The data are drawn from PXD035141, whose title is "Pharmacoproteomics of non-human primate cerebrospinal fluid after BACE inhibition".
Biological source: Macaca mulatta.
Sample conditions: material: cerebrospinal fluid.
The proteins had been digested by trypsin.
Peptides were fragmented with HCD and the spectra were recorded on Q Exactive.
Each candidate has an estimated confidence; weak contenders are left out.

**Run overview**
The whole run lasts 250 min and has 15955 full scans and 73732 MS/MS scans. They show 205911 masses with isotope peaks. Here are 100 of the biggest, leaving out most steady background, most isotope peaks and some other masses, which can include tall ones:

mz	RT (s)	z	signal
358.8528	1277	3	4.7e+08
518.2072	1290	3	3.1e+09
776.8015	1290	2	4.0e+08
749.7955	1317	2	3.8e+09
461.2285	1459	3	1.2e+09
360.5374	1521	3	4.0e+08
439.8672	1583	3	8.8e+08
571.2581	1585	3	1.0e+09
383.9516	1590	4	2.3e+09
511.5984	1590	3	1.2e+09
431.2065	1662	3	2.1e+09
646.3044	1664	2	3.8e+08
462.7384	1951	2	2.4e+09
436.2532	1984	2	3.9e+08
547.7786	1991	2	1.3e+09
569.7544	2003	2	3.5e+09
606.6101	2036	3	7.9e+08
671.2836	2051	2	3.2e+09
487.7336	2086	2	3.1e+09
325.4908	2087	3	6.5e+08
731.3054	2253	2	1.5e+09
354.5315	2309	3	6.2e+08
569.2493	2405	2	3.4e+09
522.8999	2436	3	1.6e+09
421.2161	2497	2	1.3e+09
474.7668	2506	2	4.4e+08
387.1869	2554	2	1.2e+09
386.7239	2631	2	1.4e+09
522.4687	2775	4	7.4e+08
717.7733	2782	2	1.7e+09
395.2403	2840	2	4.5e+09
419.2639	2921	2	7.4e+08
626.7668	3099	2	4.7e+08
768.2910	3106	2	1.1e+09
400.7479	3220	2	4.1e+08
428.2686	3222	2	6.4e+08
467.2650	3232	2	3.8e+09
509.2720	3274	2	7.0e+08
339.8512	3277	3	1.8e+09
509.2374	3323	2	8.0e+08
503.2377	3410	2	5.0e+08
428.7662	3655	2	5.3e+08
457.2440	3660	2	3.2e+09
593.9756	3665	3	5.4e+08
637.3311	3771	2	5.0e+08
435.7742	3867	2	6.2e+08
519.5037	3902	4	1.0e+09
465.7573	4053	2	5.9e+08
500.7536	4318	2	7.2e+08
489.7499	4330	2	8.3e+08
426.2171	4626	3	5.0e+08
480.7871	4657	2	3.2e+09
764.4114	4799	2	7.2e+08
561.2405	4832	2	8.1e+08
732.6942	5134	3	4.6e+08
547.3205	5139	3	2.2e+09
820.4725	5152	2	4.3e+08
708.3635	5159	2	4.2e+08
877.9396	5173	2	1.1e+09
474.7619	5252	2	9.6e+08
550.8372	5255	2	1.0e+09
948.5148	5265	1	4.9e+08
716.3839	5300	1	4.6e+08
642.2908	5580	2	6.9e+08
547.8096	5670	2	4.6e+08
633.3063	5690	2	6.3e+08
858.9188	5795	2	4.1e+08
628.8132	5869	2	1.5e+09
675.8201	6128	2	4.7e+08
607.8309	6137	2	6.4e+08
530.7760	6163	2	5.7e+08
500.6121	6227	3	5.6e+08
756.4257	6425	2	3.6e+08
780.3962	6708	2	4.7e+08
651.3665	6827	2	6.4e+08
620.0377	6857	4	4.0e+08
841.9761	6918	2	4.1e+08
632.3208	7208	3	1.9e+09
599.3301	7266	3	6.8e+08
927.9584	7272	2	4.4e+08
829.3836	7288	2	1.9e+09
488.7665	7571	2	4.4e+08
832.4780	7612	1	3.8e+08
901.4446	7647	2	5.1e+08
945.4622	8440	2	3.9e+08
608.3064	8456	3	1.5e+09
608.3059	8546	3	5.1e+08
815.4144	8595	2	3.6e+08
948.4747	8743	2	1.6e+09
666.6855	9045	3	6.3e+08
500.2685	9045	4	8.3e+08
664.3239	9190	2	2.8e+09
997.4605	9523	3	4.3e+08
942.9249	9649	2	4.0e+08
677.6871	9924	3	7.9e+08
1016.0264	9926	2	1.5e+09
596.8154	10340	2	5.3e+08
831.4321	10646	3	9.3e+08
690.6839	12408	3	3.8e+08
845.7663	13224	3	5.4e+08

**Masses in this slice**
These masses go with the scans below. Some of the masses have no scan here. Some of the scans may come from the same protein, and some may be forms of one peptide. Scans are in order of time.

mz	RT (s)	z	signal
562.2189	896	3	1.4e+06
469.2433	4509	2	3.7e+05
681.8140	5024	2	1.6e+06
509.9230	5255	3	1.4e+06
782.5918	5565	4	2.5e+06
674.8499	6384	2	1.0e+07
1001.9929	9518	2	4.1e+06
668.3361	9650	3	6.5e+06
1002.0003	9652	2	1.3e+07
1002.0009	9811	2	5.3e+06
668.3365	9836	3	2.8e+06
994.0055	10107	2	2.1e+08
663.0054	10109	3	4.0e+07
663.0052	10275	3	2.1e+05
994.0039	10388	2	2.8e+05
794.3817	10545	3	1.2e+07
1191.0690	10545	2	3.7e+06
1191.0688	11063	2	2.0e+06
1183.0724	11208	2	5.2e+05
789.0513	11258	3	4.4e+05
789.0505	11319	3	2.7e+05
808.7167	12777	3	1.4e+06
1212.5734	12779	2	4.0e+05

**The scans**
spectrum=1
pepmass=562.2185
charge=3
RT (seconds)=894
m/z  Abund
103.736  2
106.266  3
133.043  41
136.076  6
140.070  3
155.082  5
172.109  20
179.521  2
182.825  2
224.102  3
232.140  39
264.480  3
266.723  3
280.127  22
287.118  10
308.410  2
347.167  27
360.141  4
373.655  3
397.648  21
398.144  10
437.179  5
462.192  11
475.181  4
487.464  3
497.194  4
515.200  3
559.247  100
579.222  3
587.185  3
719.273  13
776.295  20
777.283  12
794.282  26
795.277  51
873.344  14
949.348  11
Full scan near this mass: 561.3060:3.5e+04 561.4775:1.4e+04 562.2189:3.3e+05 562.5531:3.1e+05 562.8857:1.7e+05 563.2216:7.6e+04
Annotated peaks: 133.043 (imm(C(cam))); 155.082 (internal PG); 232.140 (y2); 280.127 (y5++); 347.167 (y3); 360.141 (y6++); 397.648 (b7-H2O++); 437.179 (y8++); 462.192 (y4); 475.181 (b9-NH3++); 559.247 (y5); 719.273 (y6); 776.295 (y7); 794.282 (b7-H2O); 795.277 (b7-NH3); 873.344 (y8); 949.348 (b9-NH3)
Putative IDs:
1. QPC[+57.0215]HSSDPGC[+57.0215]PDDGR (near certain)
From: Biotinidase (BTD, Q4G3W1)

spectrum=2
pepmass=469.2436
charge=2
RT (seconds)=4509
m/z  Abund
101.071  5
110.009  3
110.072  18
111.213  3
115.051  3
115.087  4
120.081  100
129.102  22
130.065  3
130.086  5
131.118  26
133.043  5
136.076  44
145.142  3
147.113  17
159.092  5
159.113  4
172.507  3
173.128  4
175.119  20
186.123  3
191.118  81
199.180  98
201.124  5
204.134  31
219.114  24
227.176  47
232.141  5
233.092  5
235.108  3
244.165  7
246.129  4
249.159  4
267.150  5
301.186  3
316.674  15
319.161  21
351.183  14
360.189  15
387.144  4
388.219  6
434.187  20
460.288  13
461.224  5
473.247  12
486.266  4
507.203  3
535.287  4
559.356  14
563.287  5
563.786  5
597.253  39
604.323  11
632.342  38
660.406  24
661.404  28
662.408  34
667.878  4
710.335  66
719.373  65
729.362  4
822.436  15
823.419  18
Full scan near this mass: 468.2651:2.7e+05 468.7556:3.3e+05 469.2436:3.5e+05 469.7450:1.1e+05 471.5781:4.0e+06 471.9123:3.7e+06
Annotated peaks: 120.081 (imm(F)); 129.102 (y1-H2O); 130.086 (y1-NH3); 147.113 (y1); 191.118 (a2); 219.114 (b2); 244.165 (y2); 301.186 (y3); 316.674 (y6++); 351.183 (y7-H2O++); 360.189 (y7++); 388.219 (y4); 535.287 (y5); 632.342 (y6); 719.373 (y7)
Putative IDs:
1. AFSPFSGPK (near certain)
From: Xaa-Pro dipeptidase (PEPD, A0A1D5RII3)

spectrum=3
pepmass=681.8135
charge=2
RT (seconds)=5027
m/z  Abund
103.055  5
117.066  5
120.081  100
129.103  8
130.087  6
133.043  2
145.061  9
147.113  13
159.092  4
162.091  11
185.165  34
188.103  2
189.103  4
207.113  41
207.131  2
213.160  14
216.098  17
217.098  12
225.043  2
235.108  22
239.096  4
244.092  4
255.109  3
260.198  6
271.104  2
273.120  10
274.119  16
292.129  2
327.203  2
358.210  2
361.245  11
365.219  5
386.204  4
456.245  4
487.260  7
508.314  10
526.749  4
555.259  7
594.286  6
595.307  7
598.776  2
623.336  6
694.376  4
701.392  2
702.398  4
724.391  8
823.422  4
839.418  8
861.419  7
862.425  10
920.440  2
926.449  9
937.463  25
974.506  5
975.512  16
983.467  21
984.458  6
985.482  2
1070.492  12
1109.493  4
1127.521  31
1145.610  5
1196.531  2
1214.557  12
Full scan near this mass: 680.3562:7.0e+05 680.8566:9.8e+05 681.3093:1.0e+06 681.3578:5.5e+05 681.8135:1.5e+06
Annotated peaks: 117.066 (internal SG-CO); 120.081 (imm(F)); 129.103 (y1-H2O); 130.087 (y1-NH3); 145.061 (internal SG); 147.113 (y1); 207.113 (a2); 217.098 (b2-H2O); 235.108 (b2); 260.198 (y2); 274.119 (b3-H2O); 292.129 (b3); 361.245 (y3); 508.314 (y4); 526.749 (y10-H2O++); 555.259 (y11-H2O++); 598.776 (y12-H2O++); 623.336 (y5); 724.391 (y6); 839.418 (y7); 926.449 (y8); 983.467 (y9); 1070.492 (y10); 1127.521 (y11); 1196.531 (y12-H2O); 1214.557 (y12)
Putative IDs:
1. FSGSGSDTDFTLK picked at isotope +1 (near certain)
From: Ig-like domain-containing protein (F7HD17)

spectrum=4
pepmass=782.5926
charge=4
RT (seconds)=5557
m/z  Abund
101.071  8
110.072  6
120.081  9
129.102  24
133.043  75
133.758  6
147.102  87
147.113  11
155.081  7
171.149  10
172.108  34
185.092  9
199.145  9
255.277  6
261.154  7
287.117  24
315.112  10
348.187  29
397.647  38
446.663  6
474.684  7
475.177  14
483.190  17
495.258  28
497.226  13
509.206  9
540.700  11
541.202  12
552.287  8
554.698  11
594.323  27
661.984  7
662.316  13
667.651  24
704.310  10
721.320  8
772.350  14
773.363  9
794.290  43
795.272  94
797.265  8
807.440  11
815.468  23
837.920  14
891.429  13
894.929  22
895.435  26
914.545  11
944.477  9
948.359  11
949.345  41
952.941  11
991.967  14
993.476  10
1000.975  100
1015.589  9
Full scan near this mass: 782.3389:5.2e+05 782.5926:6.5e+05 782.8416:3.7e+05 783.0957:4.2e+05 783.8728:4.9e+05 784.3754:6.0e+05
Annotated peaks: 101.071 (a1); 110.072 (imm(H)); 120.081 (imm(F)); 129.102 (y1-H2O); 133.043 (imm(C(cam))); 147.113 (y1); 155.081 (internal PG); 171.149 (internal VV-CO); 199.145 (internal VV); 261.154 (y2); 315.112 (internal PGC[+57.0215]); 348.187 (y3); 397.647 (b7-H2O++); 446.663 (b8-NH3++); 474.684 (b9-H2O++); 475.177 (b9-NH3++); 495.258 (y4); 554.698 (b10-H2O++); 594.323 (y5); 667.651 (y17+++); 772.350 (y20+++); 794.290 (b7-H2O); 795.272 (b7-NH3); 807.440 (y7); 894.929 (y15++); 895.435 (y15++ iso1); 948.359 (b9-H2O); 949.345 (b9-NH3); 991.967 (y17-H2O++); 1000.975 (y17++)
Putative IDs:
1. QPC[+57.0215]HSSDPGC[+57.0215]PDDGRYQFNTNVVFSNK picked at isotope +1 (very likely)
From: Biotinidase (BTD, Q4G3W1)

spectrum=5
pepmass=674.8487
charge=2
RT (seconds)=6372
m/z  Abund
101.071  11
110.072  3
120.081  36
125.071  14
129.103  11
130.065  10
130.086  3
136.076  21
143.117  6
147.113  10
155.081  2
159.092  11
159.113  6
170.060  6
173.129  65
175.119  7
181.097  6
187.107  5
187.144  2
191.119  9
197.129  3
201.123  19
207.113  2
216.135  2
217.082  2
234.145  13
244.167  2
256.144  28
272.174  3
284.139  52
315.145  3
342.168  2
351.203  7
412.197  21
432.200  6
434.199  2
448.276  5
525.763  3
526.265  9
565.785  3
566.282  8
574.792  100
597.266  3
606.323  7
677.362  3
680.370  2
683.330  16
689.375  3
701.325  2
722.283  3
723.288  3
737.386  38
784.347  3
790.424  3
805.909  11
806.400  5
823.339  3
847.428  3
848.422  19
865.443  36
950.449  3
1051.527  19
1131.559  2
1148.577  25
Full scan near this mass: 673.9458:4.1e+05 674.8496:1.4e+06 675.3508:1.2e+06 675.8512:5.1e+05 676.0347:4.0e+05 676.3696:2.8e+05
Annotated peaks: 101.071 (imm(Q)); 129.103 (y1-H2O); 130.086 (y1-NH3); 147.113 (y1); 159.092 (imm(W)); 173.129 (a2); 197.129 (internal VP); 201.123 (b2); 216.135 (y2-H2O); 234.145 (y2); 256.144 (internal PW-CO); 284.139 (internal PW); 315.145 (internal WQ); 412.197 (internal PWQ); 448.276 (y4); 526.265 (y9++); 565.785 (y10-H2O++); 566.282 (y10-NH3++); 574.792 (y10++); 680.370 (y6); 737.386 (y7); 847.428 (y8-H2O); 848.422 (y8-NH3); 865.443 (y8); 1051.527 (y9); 1131.559 (y10-NH3); 1148.577 (y10)
Putative IDs:
1. TVPWQGTMTLSK (near certain)
From: Cystatin-C (CST3, O19092)

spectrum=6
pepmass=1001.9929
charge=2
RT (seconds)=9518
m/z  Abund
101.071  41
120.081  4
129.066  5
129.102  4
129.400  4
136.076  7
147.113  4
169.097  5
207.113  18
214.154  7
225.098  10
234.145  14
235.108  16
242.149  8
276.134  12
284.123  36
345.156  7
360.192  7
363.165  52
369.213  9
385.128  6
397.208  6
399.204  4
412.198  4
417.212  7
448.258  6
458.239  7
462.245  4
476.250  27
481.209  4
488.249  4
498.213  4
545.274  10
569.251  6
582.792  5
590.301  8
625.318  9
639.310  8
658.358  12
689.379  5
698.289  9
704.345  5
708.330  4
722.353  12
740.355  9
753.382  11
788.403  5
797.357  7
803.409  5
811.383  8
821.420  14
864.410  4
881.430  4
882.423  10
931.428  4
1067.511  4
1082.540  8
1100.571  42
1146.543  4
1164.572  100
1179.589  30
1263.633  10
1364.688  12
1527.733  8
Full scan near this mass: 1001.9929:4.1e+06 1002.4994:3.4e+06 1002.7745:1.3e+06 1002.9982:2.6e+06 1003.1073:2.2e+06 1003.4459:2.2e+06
Annotated peaks: 101.071 (imm(Q)); 120.081 (imm(F)); 129.102 (y1-H2O); 136.076 (imm(Y)); 147.113 (y1); 207.113 (a2); 214.154 (internal QI-CO); 234.145 (y2); 235.108 (b2); 242.149 (internal QI); 276.134 (internal FQ); 345.156 (b3-H2O); 363.165 (b3); 412.198 (internal PWQ); 448.258 (a4); 458.239 (b4-H2O); 476.250 (b4); 582.792 (y10++); 639.310 (b5); 689.379 (y7-CH4SO); 722.353 (b6-H2O); 740.355 (b6); 753.382 (y7); 821.420 (b7-H2O); 864.410 (y8-NH3); 881.430 (y8); 1067.511 (y9); 1100.571 (y10-CH4SO); 1146.543 (y10-H2O); 1164.572 (y10); 1263.633 (y11); 1364.688 (y12); 1527.733 (y13)
Putative IDs:
1. SFQIYTVPWQGTM[+15.9949]TLSK (very likely)
From: Cystatin-C (CST3, O19092)

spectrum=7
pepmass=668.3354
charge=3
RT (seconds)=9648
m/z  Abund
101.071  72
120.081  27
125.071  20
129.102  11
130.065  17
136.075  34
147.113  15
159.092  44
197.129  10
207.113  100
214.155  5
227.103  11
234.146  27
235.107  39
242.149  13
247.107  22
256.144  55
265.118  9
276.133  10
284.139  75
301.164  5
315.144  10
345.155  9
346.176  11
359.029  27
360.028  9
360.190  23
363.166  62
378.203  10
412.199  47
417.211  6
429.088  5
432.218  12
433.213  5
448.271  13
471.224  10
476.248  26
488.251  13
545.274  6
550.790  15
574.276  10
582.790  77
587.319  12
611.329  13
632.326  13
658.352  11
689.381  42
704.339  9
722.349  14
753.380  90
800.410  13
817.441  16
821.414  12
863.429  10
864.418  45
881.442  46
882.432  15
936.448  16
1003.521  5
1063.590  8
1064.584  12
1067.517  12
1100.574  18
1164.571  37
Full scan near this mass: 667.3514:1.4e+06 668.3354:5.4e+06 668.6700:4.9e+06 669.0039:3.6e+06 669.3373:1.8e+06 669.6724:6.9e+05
The same neutral mass as scan 6, in a different charge state, but 2 min later. Recurring here: scan 6's b4, y1, y2, y7, y8, y9, y10 and y10++.
Annotated peaks: 101.071 (imm(Q)); 120.081 (imm(F)); 129.102 (y1-H2O); 136.075 (imm(Y)); 147.113 (y1); 159.092 (imm(W)); 197.129 (internal VP); 207.113 (a2); 214.155 (internal QI-CO); 234.146 (y2); 235.107 (b2); 242.149 (internal QI); 247.107 (internal YT-H2O); 256.144 (internal PW-CO); 265.118 (internal YT); 276.133 (internal FQ); 284.139 (internal PW); 315.144 (internal WQ); 345.155 (b3-H2O); 360.190 (internal IYT-H2O); 363.166 (b3); 378.203 (internal IYT); 412.199 (internal PWQ); 432.218 (y8-H2O++); 448.271 (y4); 476.248 (b4); 550.790 (y10-CH4SO++); 574.276 (y10-NH3++); 582.790 (y10++); 632.326 (y11++); 689.381 (y7-CH4SO); 722.349 (b6-H2O); 753.380 (y7); 817.441 (y8-CH4SO); 821.414 (b7-H2O); 863.429 (y8-H2O); 864.418 (y8-NH3); 881.442 (y8); 1003.521 (y9-CH4SO); 1067.517 (y9); 1100.574 (y10-CH4SO); 1164.571 (y10)
Putative IDs:
1. SFQIYTVPWQGTM[+15.9949]TLSK (near certain)
From: Cystatin-C (CST3, O19092)

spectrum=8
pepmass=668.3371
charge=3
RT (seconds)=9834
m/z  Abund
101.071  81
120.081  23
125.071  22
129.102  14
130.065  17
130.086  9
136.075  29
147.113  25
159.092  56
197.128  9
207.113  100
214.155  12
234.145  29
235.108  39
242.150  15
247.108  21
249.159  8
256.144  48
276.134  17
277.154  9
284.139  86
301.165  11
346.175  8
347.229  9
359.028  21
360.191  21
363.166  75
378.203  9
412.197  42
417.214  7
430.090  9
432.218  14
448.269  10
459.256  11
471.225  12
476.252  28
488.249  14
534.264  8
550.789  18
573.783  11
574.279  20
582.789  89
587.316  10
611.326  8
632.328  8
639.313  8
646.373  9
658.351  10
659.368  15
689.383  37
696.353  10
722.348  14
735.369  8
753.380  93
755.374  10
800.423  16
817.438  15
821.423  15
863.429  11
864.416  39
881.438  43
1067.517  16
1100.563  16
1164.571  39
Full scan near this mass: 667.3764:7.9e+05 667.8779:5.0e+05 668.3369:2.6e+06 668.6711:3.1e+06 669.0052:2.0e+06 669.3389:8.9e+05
Same precursor as scan 7, but 3 min later. Recurring here: that scan's y1, y2, y7, y8, y9, y10, y10++ and y11++.
Annotated peaks: 101.071 (imm(Q)); 120.081 (imm(F)); 129.102 (y1-H2O); 130.086 (y1-NH3); 136.075 (imm(Y)); 147.113 (y1); 159.092 (imm(W)); 197.128 (internal VP); 207.113 (a2); 214.155 (internal QI-CO); 234.145 (y2); 235.108 (b2); 242.150 (internal QI); 249.159 (internal IY-CO); 256.144 (internal PW-CO); 276.134 (internal FQ); 277.154 (internal IY); 284.139 (internal PW); 347.229 (y3); 360.191 (internal IYT-H2O); 363.166 (b3); 378.203 (internal IYT); 412.197 (internal PWQ); 432.218 (y8-H2O++); 476.252 (b4); 534.264 (y9++); 550.789 (y10-CH4SO++); 573.783 (y10-H2O++); 574.279 (y10-NH3++); 582.789 (y10++); 632.328 (y11++); 639.313 (b5); 689.383 (y7-CH4SO); 696.353 (y6); 722.348 (b6-H2O); 735.369 (y7-H2O); 753.380 (y7); 755.374 (y13-H2O++); 817.438 (y8-CH4SO); 821.423 (b7-H2O); 863.429 (y8-H2O); 864.416 (y8-NH3); 881.438 (y8); 1067.517 (y9); 1164.571 (y10)
Putative IDs:
1. SFQIYTVPWQGTM[+15.9949]TLSK (near certain)
From: Cystatin-C (CST3, O19092)

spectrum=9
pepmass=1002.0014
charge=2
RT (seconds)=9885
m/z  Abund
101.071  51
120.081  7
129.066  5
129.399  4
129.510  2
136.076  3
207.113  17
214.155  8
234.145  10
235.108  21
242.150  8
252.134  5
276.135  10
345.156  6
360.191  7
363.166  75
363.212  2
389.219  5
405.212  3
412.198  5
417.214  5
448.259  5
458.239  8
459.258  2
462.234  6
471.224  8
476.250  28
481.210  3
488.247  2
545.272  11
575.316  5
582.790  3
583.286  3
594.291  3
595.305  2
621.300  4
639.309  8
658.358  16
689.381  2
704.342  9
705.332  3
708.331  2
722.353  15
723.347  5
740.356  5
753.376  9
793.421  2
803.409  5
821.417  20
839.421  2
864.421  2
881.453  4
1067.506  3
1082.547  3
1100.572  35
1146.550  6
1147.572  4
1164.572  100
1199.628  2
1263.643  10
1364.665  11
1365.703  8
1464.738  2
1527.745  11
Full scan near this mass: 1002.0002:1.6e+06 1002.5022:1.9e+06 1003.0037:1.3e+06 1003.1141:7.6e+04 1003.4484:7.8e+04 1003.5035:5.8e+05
Same neutral mass as scan 8, in a different charge state. Recurring here: that scan's b4, b5, y2, y7, y8, y9, y10 and y10++.
Annotated peaks: 101.071 (imm(Q)); 120.081 (imm(F)); 136.076 (imm(Y)); 207.113 (a2); 214.155 (internal QI-CO); 234.145 (y2); 235.108 (b2); 242.150 (internal QI); 276.135 (internal FQ); 345.156 (b3-H2O); 363.166 (b3); 389.219 (internal FQI); 405.212 (internal QIY); 412.198 (internal PWQ); 458.239 (b4-H2O); 476.250 (b4); 582.790 (y10++); 595.305 (y5); 621.300 (b5-H2O); 639.309 (b5); 689.381 (y7-CH4SO); 722.353 (b6-H2O); 723.347 (b6-NH3); 740.356 (b6); 753.376 (y7); 821.417 (b7-H2O); 839.421 (b7); 864.421 (y8-NH3); 881.453 (y8); 1067.506 (y9); 1100.572 (y10-CH4SO); 1146.550 (y10-H2O); 1164.572 (y10); 1263.643 (y11); 1364.665 (y12); 1527.745 (y13)
Putative IDs:
1. SFQIYTVPWQGTM[+15.9949]TLSK (near certain)
From: Cystatin-C (CST3, O19092)

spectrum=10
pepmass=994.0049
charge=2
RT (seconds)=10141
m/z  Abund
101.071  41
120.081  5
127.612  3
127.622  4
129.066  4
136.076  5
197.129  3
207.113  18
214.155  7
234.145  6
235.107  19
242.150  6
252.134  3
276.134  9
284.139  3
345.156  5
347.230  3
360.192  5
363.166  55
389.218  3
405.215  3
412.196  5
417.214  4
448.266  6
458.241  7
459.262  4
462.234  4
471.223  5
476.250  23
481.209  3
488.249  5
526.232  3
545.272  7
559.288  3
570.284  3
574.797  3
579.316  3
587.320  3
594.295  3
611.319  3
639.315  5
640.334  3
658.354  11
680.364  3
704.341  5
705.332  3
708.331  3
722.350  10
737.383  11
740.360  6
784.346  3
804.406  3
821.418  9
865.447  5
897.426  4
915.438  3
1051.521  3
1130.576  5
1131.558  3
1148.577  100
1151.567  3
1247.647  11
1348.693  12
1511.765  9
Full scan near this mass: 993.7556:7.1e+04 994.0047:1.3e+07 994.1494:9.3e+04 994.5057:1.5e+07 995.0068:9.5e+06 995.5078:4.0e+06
Relative to scan 6, the neutral mass is about 15.98 Da lighter. Shared peaks include scan 6's b2, b3, b4, b5, b6 and y2. Moved by the same mass, divided by the ion's charge: that scan's y8 to 865.447, y9 to 1051.521, y10 to 1148.577, y10++ to 574.797, y11 to 1247.647.
Annotated peaks: 101.071 (imm(Q)); 120.081 (imm(F)); 136.076 (imm(Y)); 197.129 (internal VP); 207.113 (a2); 214.155 (internal QI-CO); 234.145 (y2); 235.107 (b2); 242.150 (internal QI); 276.134 (internal FQ); 284.139 (internal PW); 345.156 (b3-H2O); 347.230 (y3); 363.166 (b3); 389.218 (internal FQI); 405.215 (internal QIY); 412.196 (internal PWQ); 458.241 (b4-H2O); 476.250 (b4); 574.797 (y10++); 579.316 (y5); 611.319 (a5); 639.315 (b5); 680.364 (y6); 722.350 (b6-H2O); 737.383 (y7); 740.360 (b6); 804.406 (y14-NH3++); 821.418 (b7-H2O); 865.447 (y8); 1051.521 (y9); 1130.576 (y10-H2O); 1131.558 (y10-NH3); 1148.577 (y10); 1247.647 (y11); 1348.693 (y12); 1511.765 (y13)
Putative IDs:
1. SFQIYTVPWQGTMTLSK (near certain)
From: Cystatin-C (CST3, O19092)

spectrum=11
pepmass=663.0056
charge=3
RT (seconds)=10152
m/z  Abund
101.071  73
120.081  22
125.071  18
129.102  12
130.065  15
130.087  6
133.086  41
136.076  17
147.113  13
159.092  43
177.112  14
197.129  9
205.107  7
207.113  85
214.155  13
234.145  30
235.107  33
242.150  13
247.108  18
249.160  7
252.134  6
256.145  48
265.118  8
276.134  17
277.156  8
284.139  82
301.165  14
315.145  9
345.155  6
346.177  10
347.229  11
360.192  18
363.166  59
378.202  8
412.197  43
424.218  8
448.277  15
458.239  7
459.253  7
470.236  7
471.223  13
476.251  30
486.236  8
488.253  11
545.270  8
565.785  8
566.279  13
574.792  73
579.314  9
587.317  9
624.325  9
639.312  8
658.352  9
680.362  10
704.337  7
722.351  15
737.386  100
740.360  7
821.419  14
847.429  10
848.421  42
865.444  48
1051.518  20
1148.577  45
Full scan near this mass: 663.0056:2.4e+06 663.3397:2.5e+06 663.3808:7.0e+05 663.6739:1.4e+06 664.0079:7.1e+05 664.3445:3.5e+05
The same neutral mass as scan 10, at another charge and at about the same time. Shared peaks include that scan's y3, y5, y6, y7, y8, y9, y10 and y10++.
Annotated peaks: 101.071 (imm(Q)); 120.081 (imm(F)); 129.102 (y1-H2O); 130.087 (y1-NH3); 136.076 (imm(Y)); 147.113 (y1); 159.092 (imm(W)); 197.129 (internal VP); 207.113 (a2); 214.155 (internal QI-CO); 234.145 (y2); 235.107 (b2); 242.150 (internal QI); 247.108 (internal YT-H2O); 249.160 (internal IY-CO); 256.145 (internal PW-CO); 265.118 (internal YT); 276.134 (internal FQ); 277.156 (internal IY); 284.139 (internal PW); 315.145 (internal WQ); 345.155 (b3-H2O); 346.177 (internal MTL); 347.229 (y3); 360.192 (y7-H2O++); 363.166 (b3); 378.202 (internal IYT); 412.197 (internal PWQ); 424.218 (y8-H2O++); 448.277 (y4); 458.239 (b4-H2O); 476.251 (b4); 565.785 (y10-H2O++); 566.279 (y10-NH3++); 574.792 (y10++); 579.314 (y5); 624.325 (y11++); 639.312 (b5); 680.362 (y6); 722.351 (b6-H2O); 737.386 (y7); 740.360 (b6); 821.419 (b7-H2O); 847.429 (y8-H2O); 848.421 (y8-NH3); 865.444 (y8); 1051.518 (y9); 1148.577 (y10)
Putative IDs:
1. SFQIYTVPWQGTMTLSK (near certain)
From: Cystatin-C (CST3, O19092)

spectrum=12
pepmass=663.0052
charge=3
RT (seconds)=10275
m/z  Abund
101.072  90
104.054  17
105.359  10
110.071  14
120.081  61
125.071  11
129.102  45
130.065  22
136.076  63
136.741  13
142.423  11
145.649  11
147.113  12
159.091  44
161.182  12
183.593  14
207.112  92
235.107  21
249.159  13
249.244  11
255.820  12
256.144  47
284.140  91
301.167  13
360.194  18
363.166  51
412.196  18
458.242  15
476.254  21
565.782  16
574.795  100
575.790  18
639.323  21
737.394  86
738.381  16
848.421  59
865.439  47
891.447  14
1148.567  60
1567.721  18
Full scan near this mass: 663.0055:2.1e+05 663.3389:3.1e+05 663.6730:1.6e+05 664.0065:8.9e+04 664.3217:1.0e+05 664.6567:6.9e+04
Same precursor as scan 11, but 2 min later. Recurring here: that scan's b3, b4, b5, y1, y7, y8, y10 and y10++.
Annotated peaks: 101.072 (imm(Q)); 104.054 (imm(M)); 120.081 (imm(F)); 129.102 (y1-H2O); 136.076 (imm(Y)); 147.113 (y1); 159.091 (imm(W)); 207.112 (a2); 235.107 (b2); 256.144 (internal PW-CO); 284.140 (internal PW); 360.194 (y7-H2O++); 363.166 (b3); 412.196 (internal PWQ); 458.242 (b4-H2O); 476.254 (b4); 565.782 (y10-H2O++); 574.795 (y10++); 639.323 (b5); 737.394 (y7); 848.421 (y8-NH3); 865.439 (y8); 1148.567 (y10)
Putative IDs:
1. SFQIYTVPWQGTMTLSK (near certain)
From: Cystatin-C (CST3, O19092)

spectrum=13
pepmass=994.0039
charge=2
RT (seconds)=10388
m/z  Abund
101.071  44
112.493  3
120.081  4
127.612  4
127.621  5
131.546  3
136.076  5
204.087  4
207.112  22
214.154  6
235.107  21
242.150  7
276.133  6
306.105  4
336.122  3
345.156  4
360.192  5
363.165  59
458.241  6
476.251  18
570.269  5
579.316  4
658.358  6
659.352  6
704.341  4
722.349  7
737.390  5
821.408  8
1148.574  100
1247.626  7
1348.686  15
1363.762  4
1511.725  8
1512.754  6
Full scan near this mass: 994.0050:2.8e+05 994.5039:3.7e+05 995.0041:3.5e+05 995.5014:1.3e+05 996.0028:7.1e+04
The same neutral mass as scan 12, in a different charge state, but 2 min later. The peaks in common include scan 12's b2, b3, b4, y7 and y10.
Annotated peaks: 101.071 (imm(Q)); 120.081 (imm(F)); 136.076 (imm(Y)); 207.112 (a2); 214.154 (internal QI-CO); 235.107 (b2); 242.150 (internal QI); 276.133 (internal FQ); 345.156 (b3-H2O); 363.165 (b3); 458.241 (b4-H2O); 476.251 (b4); 570.269 (internal PWQGT); 579.316 (y5); 722.349 (b6-H2O); 737.390 (y7); 1148.574 (y10); 1348.686 (y12)
Putative IDs:
1. SFQIYTVPWQGTMTLSK (near certain)
From: Cystatin-C (CST3, O19092)

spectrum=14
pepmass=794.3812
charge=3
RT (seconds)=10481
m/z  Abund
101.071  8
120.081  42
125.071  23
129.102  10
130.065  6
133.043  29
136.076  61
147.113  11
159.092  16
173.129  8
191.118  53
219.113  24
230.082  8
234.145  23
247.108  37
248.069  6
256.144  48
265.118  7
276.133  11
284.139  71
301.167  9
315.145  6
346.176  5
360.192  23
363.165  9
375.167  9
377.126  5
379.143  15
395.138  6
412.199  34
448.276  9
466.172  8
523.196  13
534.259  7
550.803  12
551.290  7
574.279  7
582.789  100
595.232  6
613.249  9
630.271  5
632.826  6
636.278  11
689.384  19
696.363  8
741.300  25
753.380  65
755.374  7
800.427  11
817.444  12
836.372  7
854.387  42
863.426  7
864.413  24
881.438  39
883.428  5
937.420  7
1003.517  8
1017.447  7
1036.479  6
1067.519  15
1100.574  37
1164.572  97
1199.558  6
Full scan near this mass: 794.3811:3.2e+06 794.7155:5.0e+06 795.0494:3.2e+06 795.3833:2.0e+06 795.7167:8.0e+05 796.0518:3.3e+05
Relative to scan 8, this peptide measures about 378.13 Da heavier. The peaks in common include that scan's y2, y6, y7, y8, y9, y9++, y10 and y10++. Moved by the same mass: that scan's b2 to 613.249 (b5 here), b3 to 741.300 (b6 here), b4 to 854.387 (b7 here), b5 to 1017.447 (b8 here).
Annotated peaks: 101.071 (imm(Q)); 120.081 (imm(F)); 129.102 (y1-H2O); 133.043 (imm(C(cam))); 136.076 (imm(Y)); 147.113 (y1); 159.092 (imm(W)); 191.118 (a2); 219.113 (b2); 234.145 (y2); 247.108 (internal YT-H2O); 248.069 (internal C[+57.0215]S); 256.144 (internal PW-CO); 265.118 (internal YT); 276.133 (internal FQ); 284.139 (internal PW); 315.145 (internal WQ); 363.165 (internal SFQ); 377.126 (internal FC[+57.0215]S-H2O); 379.143 (b3); 395.138 (internal FC[+57.0215]S); 412.199 (internal PWQ); 448.276 (y4); 466.172 (b4); 523.196 (internal C[+57.0215]SFQ); 534.259 (y9++); 574.279 (y10-NH3++); 582.789 (y10++); 595.232 (b5-H2O); 613.249 (b5); 689.384 (y7-CH4SO); 696.363 (y6); 741.300 (b6); 753.380 (y7); 755.374 (y13-H2O++); 817.444 (y8-CH4SO); 836.372 (b7-H2O); 854.387 (b7); 863.426 (y8-H2O); 864.413 (y8-NH3); 881.438 (y8); 1003.517 (y9-CH4SO); 1017.447 (b8); 1067.519 (y9); 1100.574 (y10-CH4SO); 1164.572 (y10); 1199.558 (b10-H2O)
Putative IDs:
1. AFC[+57.0215]SFQIYTVPWQGTM[+15.9949]TLSK (near certain)
From: Cystatin-C (CST3, O19092)

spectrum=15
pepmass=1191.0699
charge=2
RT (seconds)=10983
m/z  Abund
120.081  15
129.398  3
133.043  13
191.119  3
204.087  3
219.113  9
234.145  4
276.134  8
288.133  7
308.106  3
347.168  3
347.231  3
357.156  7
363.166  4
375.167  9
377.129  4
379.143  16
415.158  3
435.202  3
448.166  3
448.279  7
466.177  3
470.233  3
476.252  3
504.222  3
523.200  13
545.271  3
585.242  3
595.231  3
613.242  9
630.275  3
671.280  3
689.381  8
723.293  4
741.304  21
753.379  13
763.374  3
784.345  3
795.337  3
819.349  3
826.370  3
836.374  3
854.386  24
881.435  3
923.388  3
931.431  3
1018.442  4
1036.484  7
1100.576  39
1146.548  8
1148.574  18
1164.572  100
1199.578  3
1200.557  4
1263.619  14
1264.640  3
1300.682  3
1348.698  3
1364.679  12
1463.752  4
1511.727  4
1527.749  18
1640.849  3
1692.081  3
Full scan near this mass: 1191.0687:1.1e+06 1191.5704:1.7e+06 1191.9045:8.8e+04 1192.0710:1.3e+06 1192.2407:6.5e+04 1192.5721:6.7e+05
Same neutral mass as scan 14, in a different charge state, but 8 min later. Recurring here: scan 14's b5, b6, b7, y2, y4, y7, y8 and y10.
Annotated peaks: 120.081 (imm(F)); 133.043 (imm(C(cam))); 191.119 (a2); 219.113 (b2); 234.145 (y2); 276.134 (internal FQ); 308.106 (internal FC[+57.0215]); 347.231 (y3); 363.166 (internal SFQ); 379.143 (b3); 448.166 (b4-H2O); 448.279 (y4); 466.177 (b4); 476.252 (internal SFQI); 523.200 (internal C[+57.0215]SFQ); 595.231 (b5-H2O); 613.242 (b5); 689.381 (y7-CH4SO); 723.293 (b6-H2O); 741.304 (b6); 753.379 (y7); 836.374 (b7-H2O); 854.386 (b7); 881.435 (y8); 1100.576 (y10-CH4SO); 1146.548 (y10-H2O); 1164.572 (y10); 1200.557 (b10-NH3); 1263.619 (y11); 1300.682 (y12-CH4SO); 1364.679 (y12); 1463.752 (y13-CH4SO); 1527.749 (y13); 1640.849 (y14)
Putative IDs:
1. AFC[+57.0215]SFQIYTVPWQGTM[+15.9949]TLSK (near certain)
From: Cystatin-C (CST3, O19092)

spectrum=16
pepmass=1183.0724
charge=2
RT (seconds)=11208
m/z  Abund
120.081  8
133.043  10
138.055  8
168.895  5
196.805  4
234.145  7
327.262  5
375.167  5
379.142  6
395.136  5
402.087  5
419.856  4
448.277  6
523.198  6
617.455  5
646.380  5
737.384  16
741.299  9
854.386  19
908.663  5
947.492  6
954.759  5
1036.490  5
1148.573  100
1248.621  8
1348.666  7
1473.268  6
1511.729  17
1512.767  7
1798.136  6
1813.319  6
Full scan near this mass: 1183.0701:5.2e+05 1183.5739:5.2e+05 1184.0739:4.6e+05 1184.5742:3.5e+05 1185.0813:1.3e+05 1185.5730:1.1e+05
Compared with scan 14, the neutral mass is about 15.99 Da lighter. Recurring here: that scan's b3, b6, b7, y2 and y4. Moved by the same mass: scan 14's y7 to 737.384, y10 to 1148.573.
Annotated peaks: 120.081 (imm(F)); 133.043 (imm(C(cam))); 234.145 (y2); 379.142 (b3); 395.136 (internal FC[+57.0215]S); 448.277 (y4); 523.198 (internal C[+57.0215]SFQ); 737.384 (y7); 741.299 (b6); 854.386 (b7); 1148.573 (y10); 1511.729 (y13)
Putative IDs:
1. AFC[+57.0215]SFQIYTVPWQGTMTLSK (very likely)
From: Cystatin-C (CST3, O19092)

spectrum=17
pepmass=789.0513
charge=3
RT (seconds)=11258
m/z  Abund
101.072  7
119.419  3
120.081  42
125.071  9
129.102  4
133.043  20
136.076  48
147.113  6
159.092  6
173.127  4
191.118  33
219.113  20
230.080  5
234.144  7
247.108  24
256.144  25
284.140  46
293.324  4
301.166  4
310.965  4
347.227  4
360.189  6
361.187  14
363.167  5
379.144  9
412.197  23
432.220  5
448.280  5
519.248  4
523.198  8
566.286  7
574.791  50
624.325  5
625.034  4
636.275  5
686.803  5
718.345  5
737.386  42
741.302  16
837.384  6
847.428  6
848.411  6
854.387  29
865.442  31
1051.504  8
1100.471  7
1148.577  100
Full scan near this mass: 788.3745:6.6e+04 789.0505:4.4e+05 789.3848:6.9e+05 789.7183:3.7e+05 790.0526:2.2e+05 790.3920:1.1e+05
Same neutral mass as scan 16, at another charge. Recurring here: that scan's b3, b6, b7, y2, y4, y7 and y10.
Annotated peaks: 101.072 (imm(Q)); 120.081 (imm(F)); 129.102 (y1-H2O); 133.043 (imm(C(cam))); 136.076 (imm(Y)); 147.113 (y1); 159.092 (imm(W)); 191.118 (a2); 219.113 (b2); 234.144 (y2); 256.144 (internal PW-CO); 284.140 (internal PW); 347.227 (y3); 360.189 (y7-H2O++); 363.167 (internal SFQ); 379.144 (b3); 412.197 (internal PWQ); 448.280 (y4); 523.198 (internal C[+57.0215]SFQ); 566.286 (y10-NH3++); 574.791 (y10++); 624.325 (y11++); 737.386 (y7); 741.302 (b6); 847.428 (y8-H2O); 848.411 (y8-NH3); 854.387 (b7); 865.442 (y8); 1148.577 (y10)
Putative IDs:
1. AFC[+57.0215]SFQIYTVPWQGTMTLSK (near certain)
From: Cystatin-C (CST3, O19092)

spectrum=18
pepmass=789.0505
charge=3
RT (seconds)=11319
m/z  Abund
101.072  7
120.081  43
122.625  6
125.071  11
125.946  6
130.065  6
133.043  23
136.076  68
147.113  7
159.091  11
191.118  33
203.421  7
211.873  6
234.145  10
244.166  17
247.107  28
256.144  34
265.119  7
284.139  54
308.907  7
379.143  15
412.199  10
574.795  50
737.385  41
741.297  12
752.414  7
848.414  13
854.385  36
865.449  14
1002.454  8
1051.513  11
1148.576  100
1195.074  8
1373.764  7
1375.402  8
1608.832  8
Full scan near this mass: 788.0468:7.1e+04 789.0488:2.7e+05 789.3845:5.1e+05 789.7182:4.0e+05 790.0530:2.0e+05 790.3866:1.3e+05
Same neutral mass as scan 16, at another charge, but 2 min later. Shared peaks include that scan's b3, b6, b7, y2, y7 and y10.
Annotated peaks: 101.072 (imm(Q)); 120.081 (imm(F)); 133.043 (imm(C(cam))); 136.076 (imm(Y)); 147.113 (y1); 159.091 (imm(W)); 191.118 (a2); 234.145 (y2); 247.107 (internal YT-H2O); 256.144 (internal PW-CO); 265.119 (internal YT); 284.139 (internal PW); 379.143 (b3); 412.199 (internal PWQ); 574.795 (y10++); 737.385 (y7); 741.297 (b6); 848.414 (y8-NH3); 854.385 (b7); 865.449 (y8); 1051.513 (y9); 1148.576 (y10)
Putative IDs:
1. AFC[+57.0215]SFQIYTVPWQGTMTLSK (very likely)
From: Cystatin-C (CST3, O19092)

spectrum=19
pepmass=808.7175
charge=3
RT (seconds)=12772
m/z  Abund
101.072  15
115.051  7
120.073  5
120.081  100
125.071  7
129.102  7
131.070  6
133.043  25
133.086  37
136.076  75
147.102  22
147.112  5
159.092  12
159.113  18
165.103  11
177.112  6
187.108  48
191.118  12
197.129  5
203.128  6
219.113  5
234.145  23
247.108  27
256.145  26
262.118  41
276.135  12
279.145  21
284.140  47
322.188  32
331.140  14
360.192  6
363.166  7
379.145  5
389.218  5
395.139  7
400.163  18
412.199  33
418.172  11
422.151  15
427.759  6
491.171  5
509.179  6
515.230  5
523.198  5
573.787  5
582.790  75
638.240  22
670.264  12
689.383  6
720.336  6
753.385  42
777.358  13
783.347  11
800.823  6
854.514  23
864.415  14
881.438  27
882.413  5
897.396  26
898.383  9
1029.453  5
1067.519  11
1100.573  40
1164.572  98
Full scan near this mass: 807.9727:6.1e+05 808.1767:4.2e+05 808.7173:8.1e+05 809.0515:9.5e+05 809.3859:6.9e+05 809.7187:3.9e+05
Relative to scan 15, this peptide measures about 43.01 Da heavier. Recurring here: scan 15's y2, y7, y8 and y10. Moved by the same mass: that scan's b2 to 262.118, b3 to 422.151, b4 to 509.179, b7 to 897.396.
Annotated peaks: 101.072 (imm(Q)); 115.051 (b1); 120.081 (imm(F)); 129.102 (y1-H2O); 133.043 (imm(C(cam))); 136.076 (imm(Y)); 147.112 (y1); 159.092 (imm(W)); 197.129 (internal VP); 234.145 (y2); 256.145 (internal PW-CO); 262.118 (b2); 276.135 (internal FQ); 284.140 (internal PW); 363.166 (internal SFQ); 389.218 (internal FQI); 395.139 (internal FC[+57.0215]S); 412.199 (internal PWQ); 422.151 (b3); 491.171 (b4-H2O); 509.179 (b4); 523.198 (internal C[+57.0215]SFQ); 573.787 (y10-H2O++); 582.790 (y10++); 638.240 (b5-H2O); 689.383 (y7-CH4SO); 753.385 (y7); 864.415 (y8-NH3); 881.438 (y8); 897.396 (b7); 1067.519 (y9); 1100.573 (y10-CH4SO); 1164.572 (y10)
Putative IDs:
1. [+43.0058]-AFC[+57.0215]SFQIYTVPWQGTM[+15.9949]TLSK (very likely)
From: Cystatin-C (CST3, O19092)

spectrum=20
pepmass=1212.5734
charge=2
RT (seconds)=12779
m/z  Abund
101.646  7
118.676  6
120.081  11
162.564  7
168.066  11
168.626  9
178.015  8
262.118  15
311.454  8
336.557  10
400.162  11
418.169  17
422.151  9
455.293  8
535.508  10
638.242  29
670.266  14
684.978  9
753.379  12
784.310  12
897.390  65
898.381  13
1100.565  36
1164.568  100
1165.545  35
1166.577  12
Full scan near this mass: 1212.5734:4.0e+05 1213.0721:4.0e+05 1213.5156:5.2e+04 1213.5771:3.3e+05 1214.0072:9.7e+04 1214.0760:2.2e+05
Annotated peaks: 120.081 (imm(F)); 262.118 (b2); 422.151 (b3); 638.242 (b5-H2O); 753.379 (y7); 784.310 (b6); 897.390 (b7); 1100.565 (y10-CH4SO); 1164.568 (y10)
Putative IDs:
1. [+43.0058]-AFC[+57.0215]SFQIYTVPWQGTM[+15.9949]TLSK (toss-up)
From: Cystatin-C (CST3, O19092), if the peptide is right

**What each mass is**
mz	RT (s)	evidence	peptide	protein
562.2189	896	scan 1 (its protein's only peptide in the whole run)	QPC[+57.0215]HSSDPGC[+57.0215]PDDGR	BTD (rests on one peptide)
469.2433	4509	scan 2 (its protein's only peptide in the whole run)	AFSPFSGPK	PEPD (rests on one peptide)
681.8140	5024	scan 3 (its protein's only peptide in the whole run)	FSGSGSDTDFTLK picked at isotope +1	Ig-like domain-containing protein (F7HD17) (rests on one peptide)
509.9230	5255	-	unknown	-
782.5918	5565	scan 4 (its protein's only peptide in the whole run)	QPC[+57.0215]HSSDPGC[+57.0215]PDDGRYQFNTNVVFSNK picked at isotope +1	BTD (rests on one peptide)
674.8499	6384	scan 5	TVPWQGTMTLSK	CST3
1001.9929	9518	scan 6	SFQIYTVPWQGTM[+15.9949]TLSK	CST3
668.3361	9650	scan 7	SFQIYTVPWQGTM[+15.9949]TLSK	CST3
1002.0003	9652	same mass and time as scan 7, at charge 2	SFQIYTVPWQGTM[+15.9949]TLSK	CST3
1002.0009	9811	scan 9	SFQIYTVPWQGTM[+15.9949]TLSK	CST3
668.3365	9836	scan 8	SFQIYTVPWQGTM[+15.9949]TLSK	CST3
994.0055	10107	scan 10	SFQIYTVPWQGTMTLSK	CST3
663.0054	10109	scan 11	SFQIYTVPWQGTMTLSK	CST3
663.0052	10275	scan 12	SFQIYTVPWQGTMTLSK	CST3
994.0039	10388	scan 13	SFQIYTVPWQGTMTLSK	CST3
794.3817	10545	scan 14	AFC[+57.0215]SFQIYTVPWQGTM[+15.9949]TLSK	CST3
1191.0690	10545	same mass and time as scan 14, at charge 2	AFC[+57.0215]SFQIYTVPWQGTM[+15.9949]TLSK	CST3
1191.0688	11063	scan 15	AFC[+57.0215]SFQIYTVPWQGTM[+15.9949]TLSK	CST3
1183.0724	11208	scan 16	AFC[+57.0215]SFQIYTVPWQGTMTLSK	CST3
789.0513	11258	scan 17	AFC[+57.0215]SFQIYTVPWQGTMTLSK	CST3
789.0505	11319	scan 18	AFC[+57.0215]SFQIYTVPWQGTMTLSK	CST3
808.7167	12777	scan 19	[+43.0058]-AFC[+57.0215]SFQIYTVPWQGTM[+15.9949]TLSK	CST3
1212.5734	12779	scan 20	[+43.0058]-AFC[+57.0215]SFQIYTVPWQGTM[+15.9949]TLSK (only a guess)	CST3, if the peptide is right

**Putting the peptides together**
- Scans 1 and 4: 2 peptides of Biotinidase (BTD, Q4G3W1). These scans cover residues 72-98 of its 110 residues.
- Scans 5, 6, 7, 8, 9, 10, 11, 12, 13, 14, 15, 16, 17, 18 and 19: 3 peptides of Cystatin-C (CST3, O19092). These scans cover residues 121-140 of its 146 residues. Scan 20 may belong here too.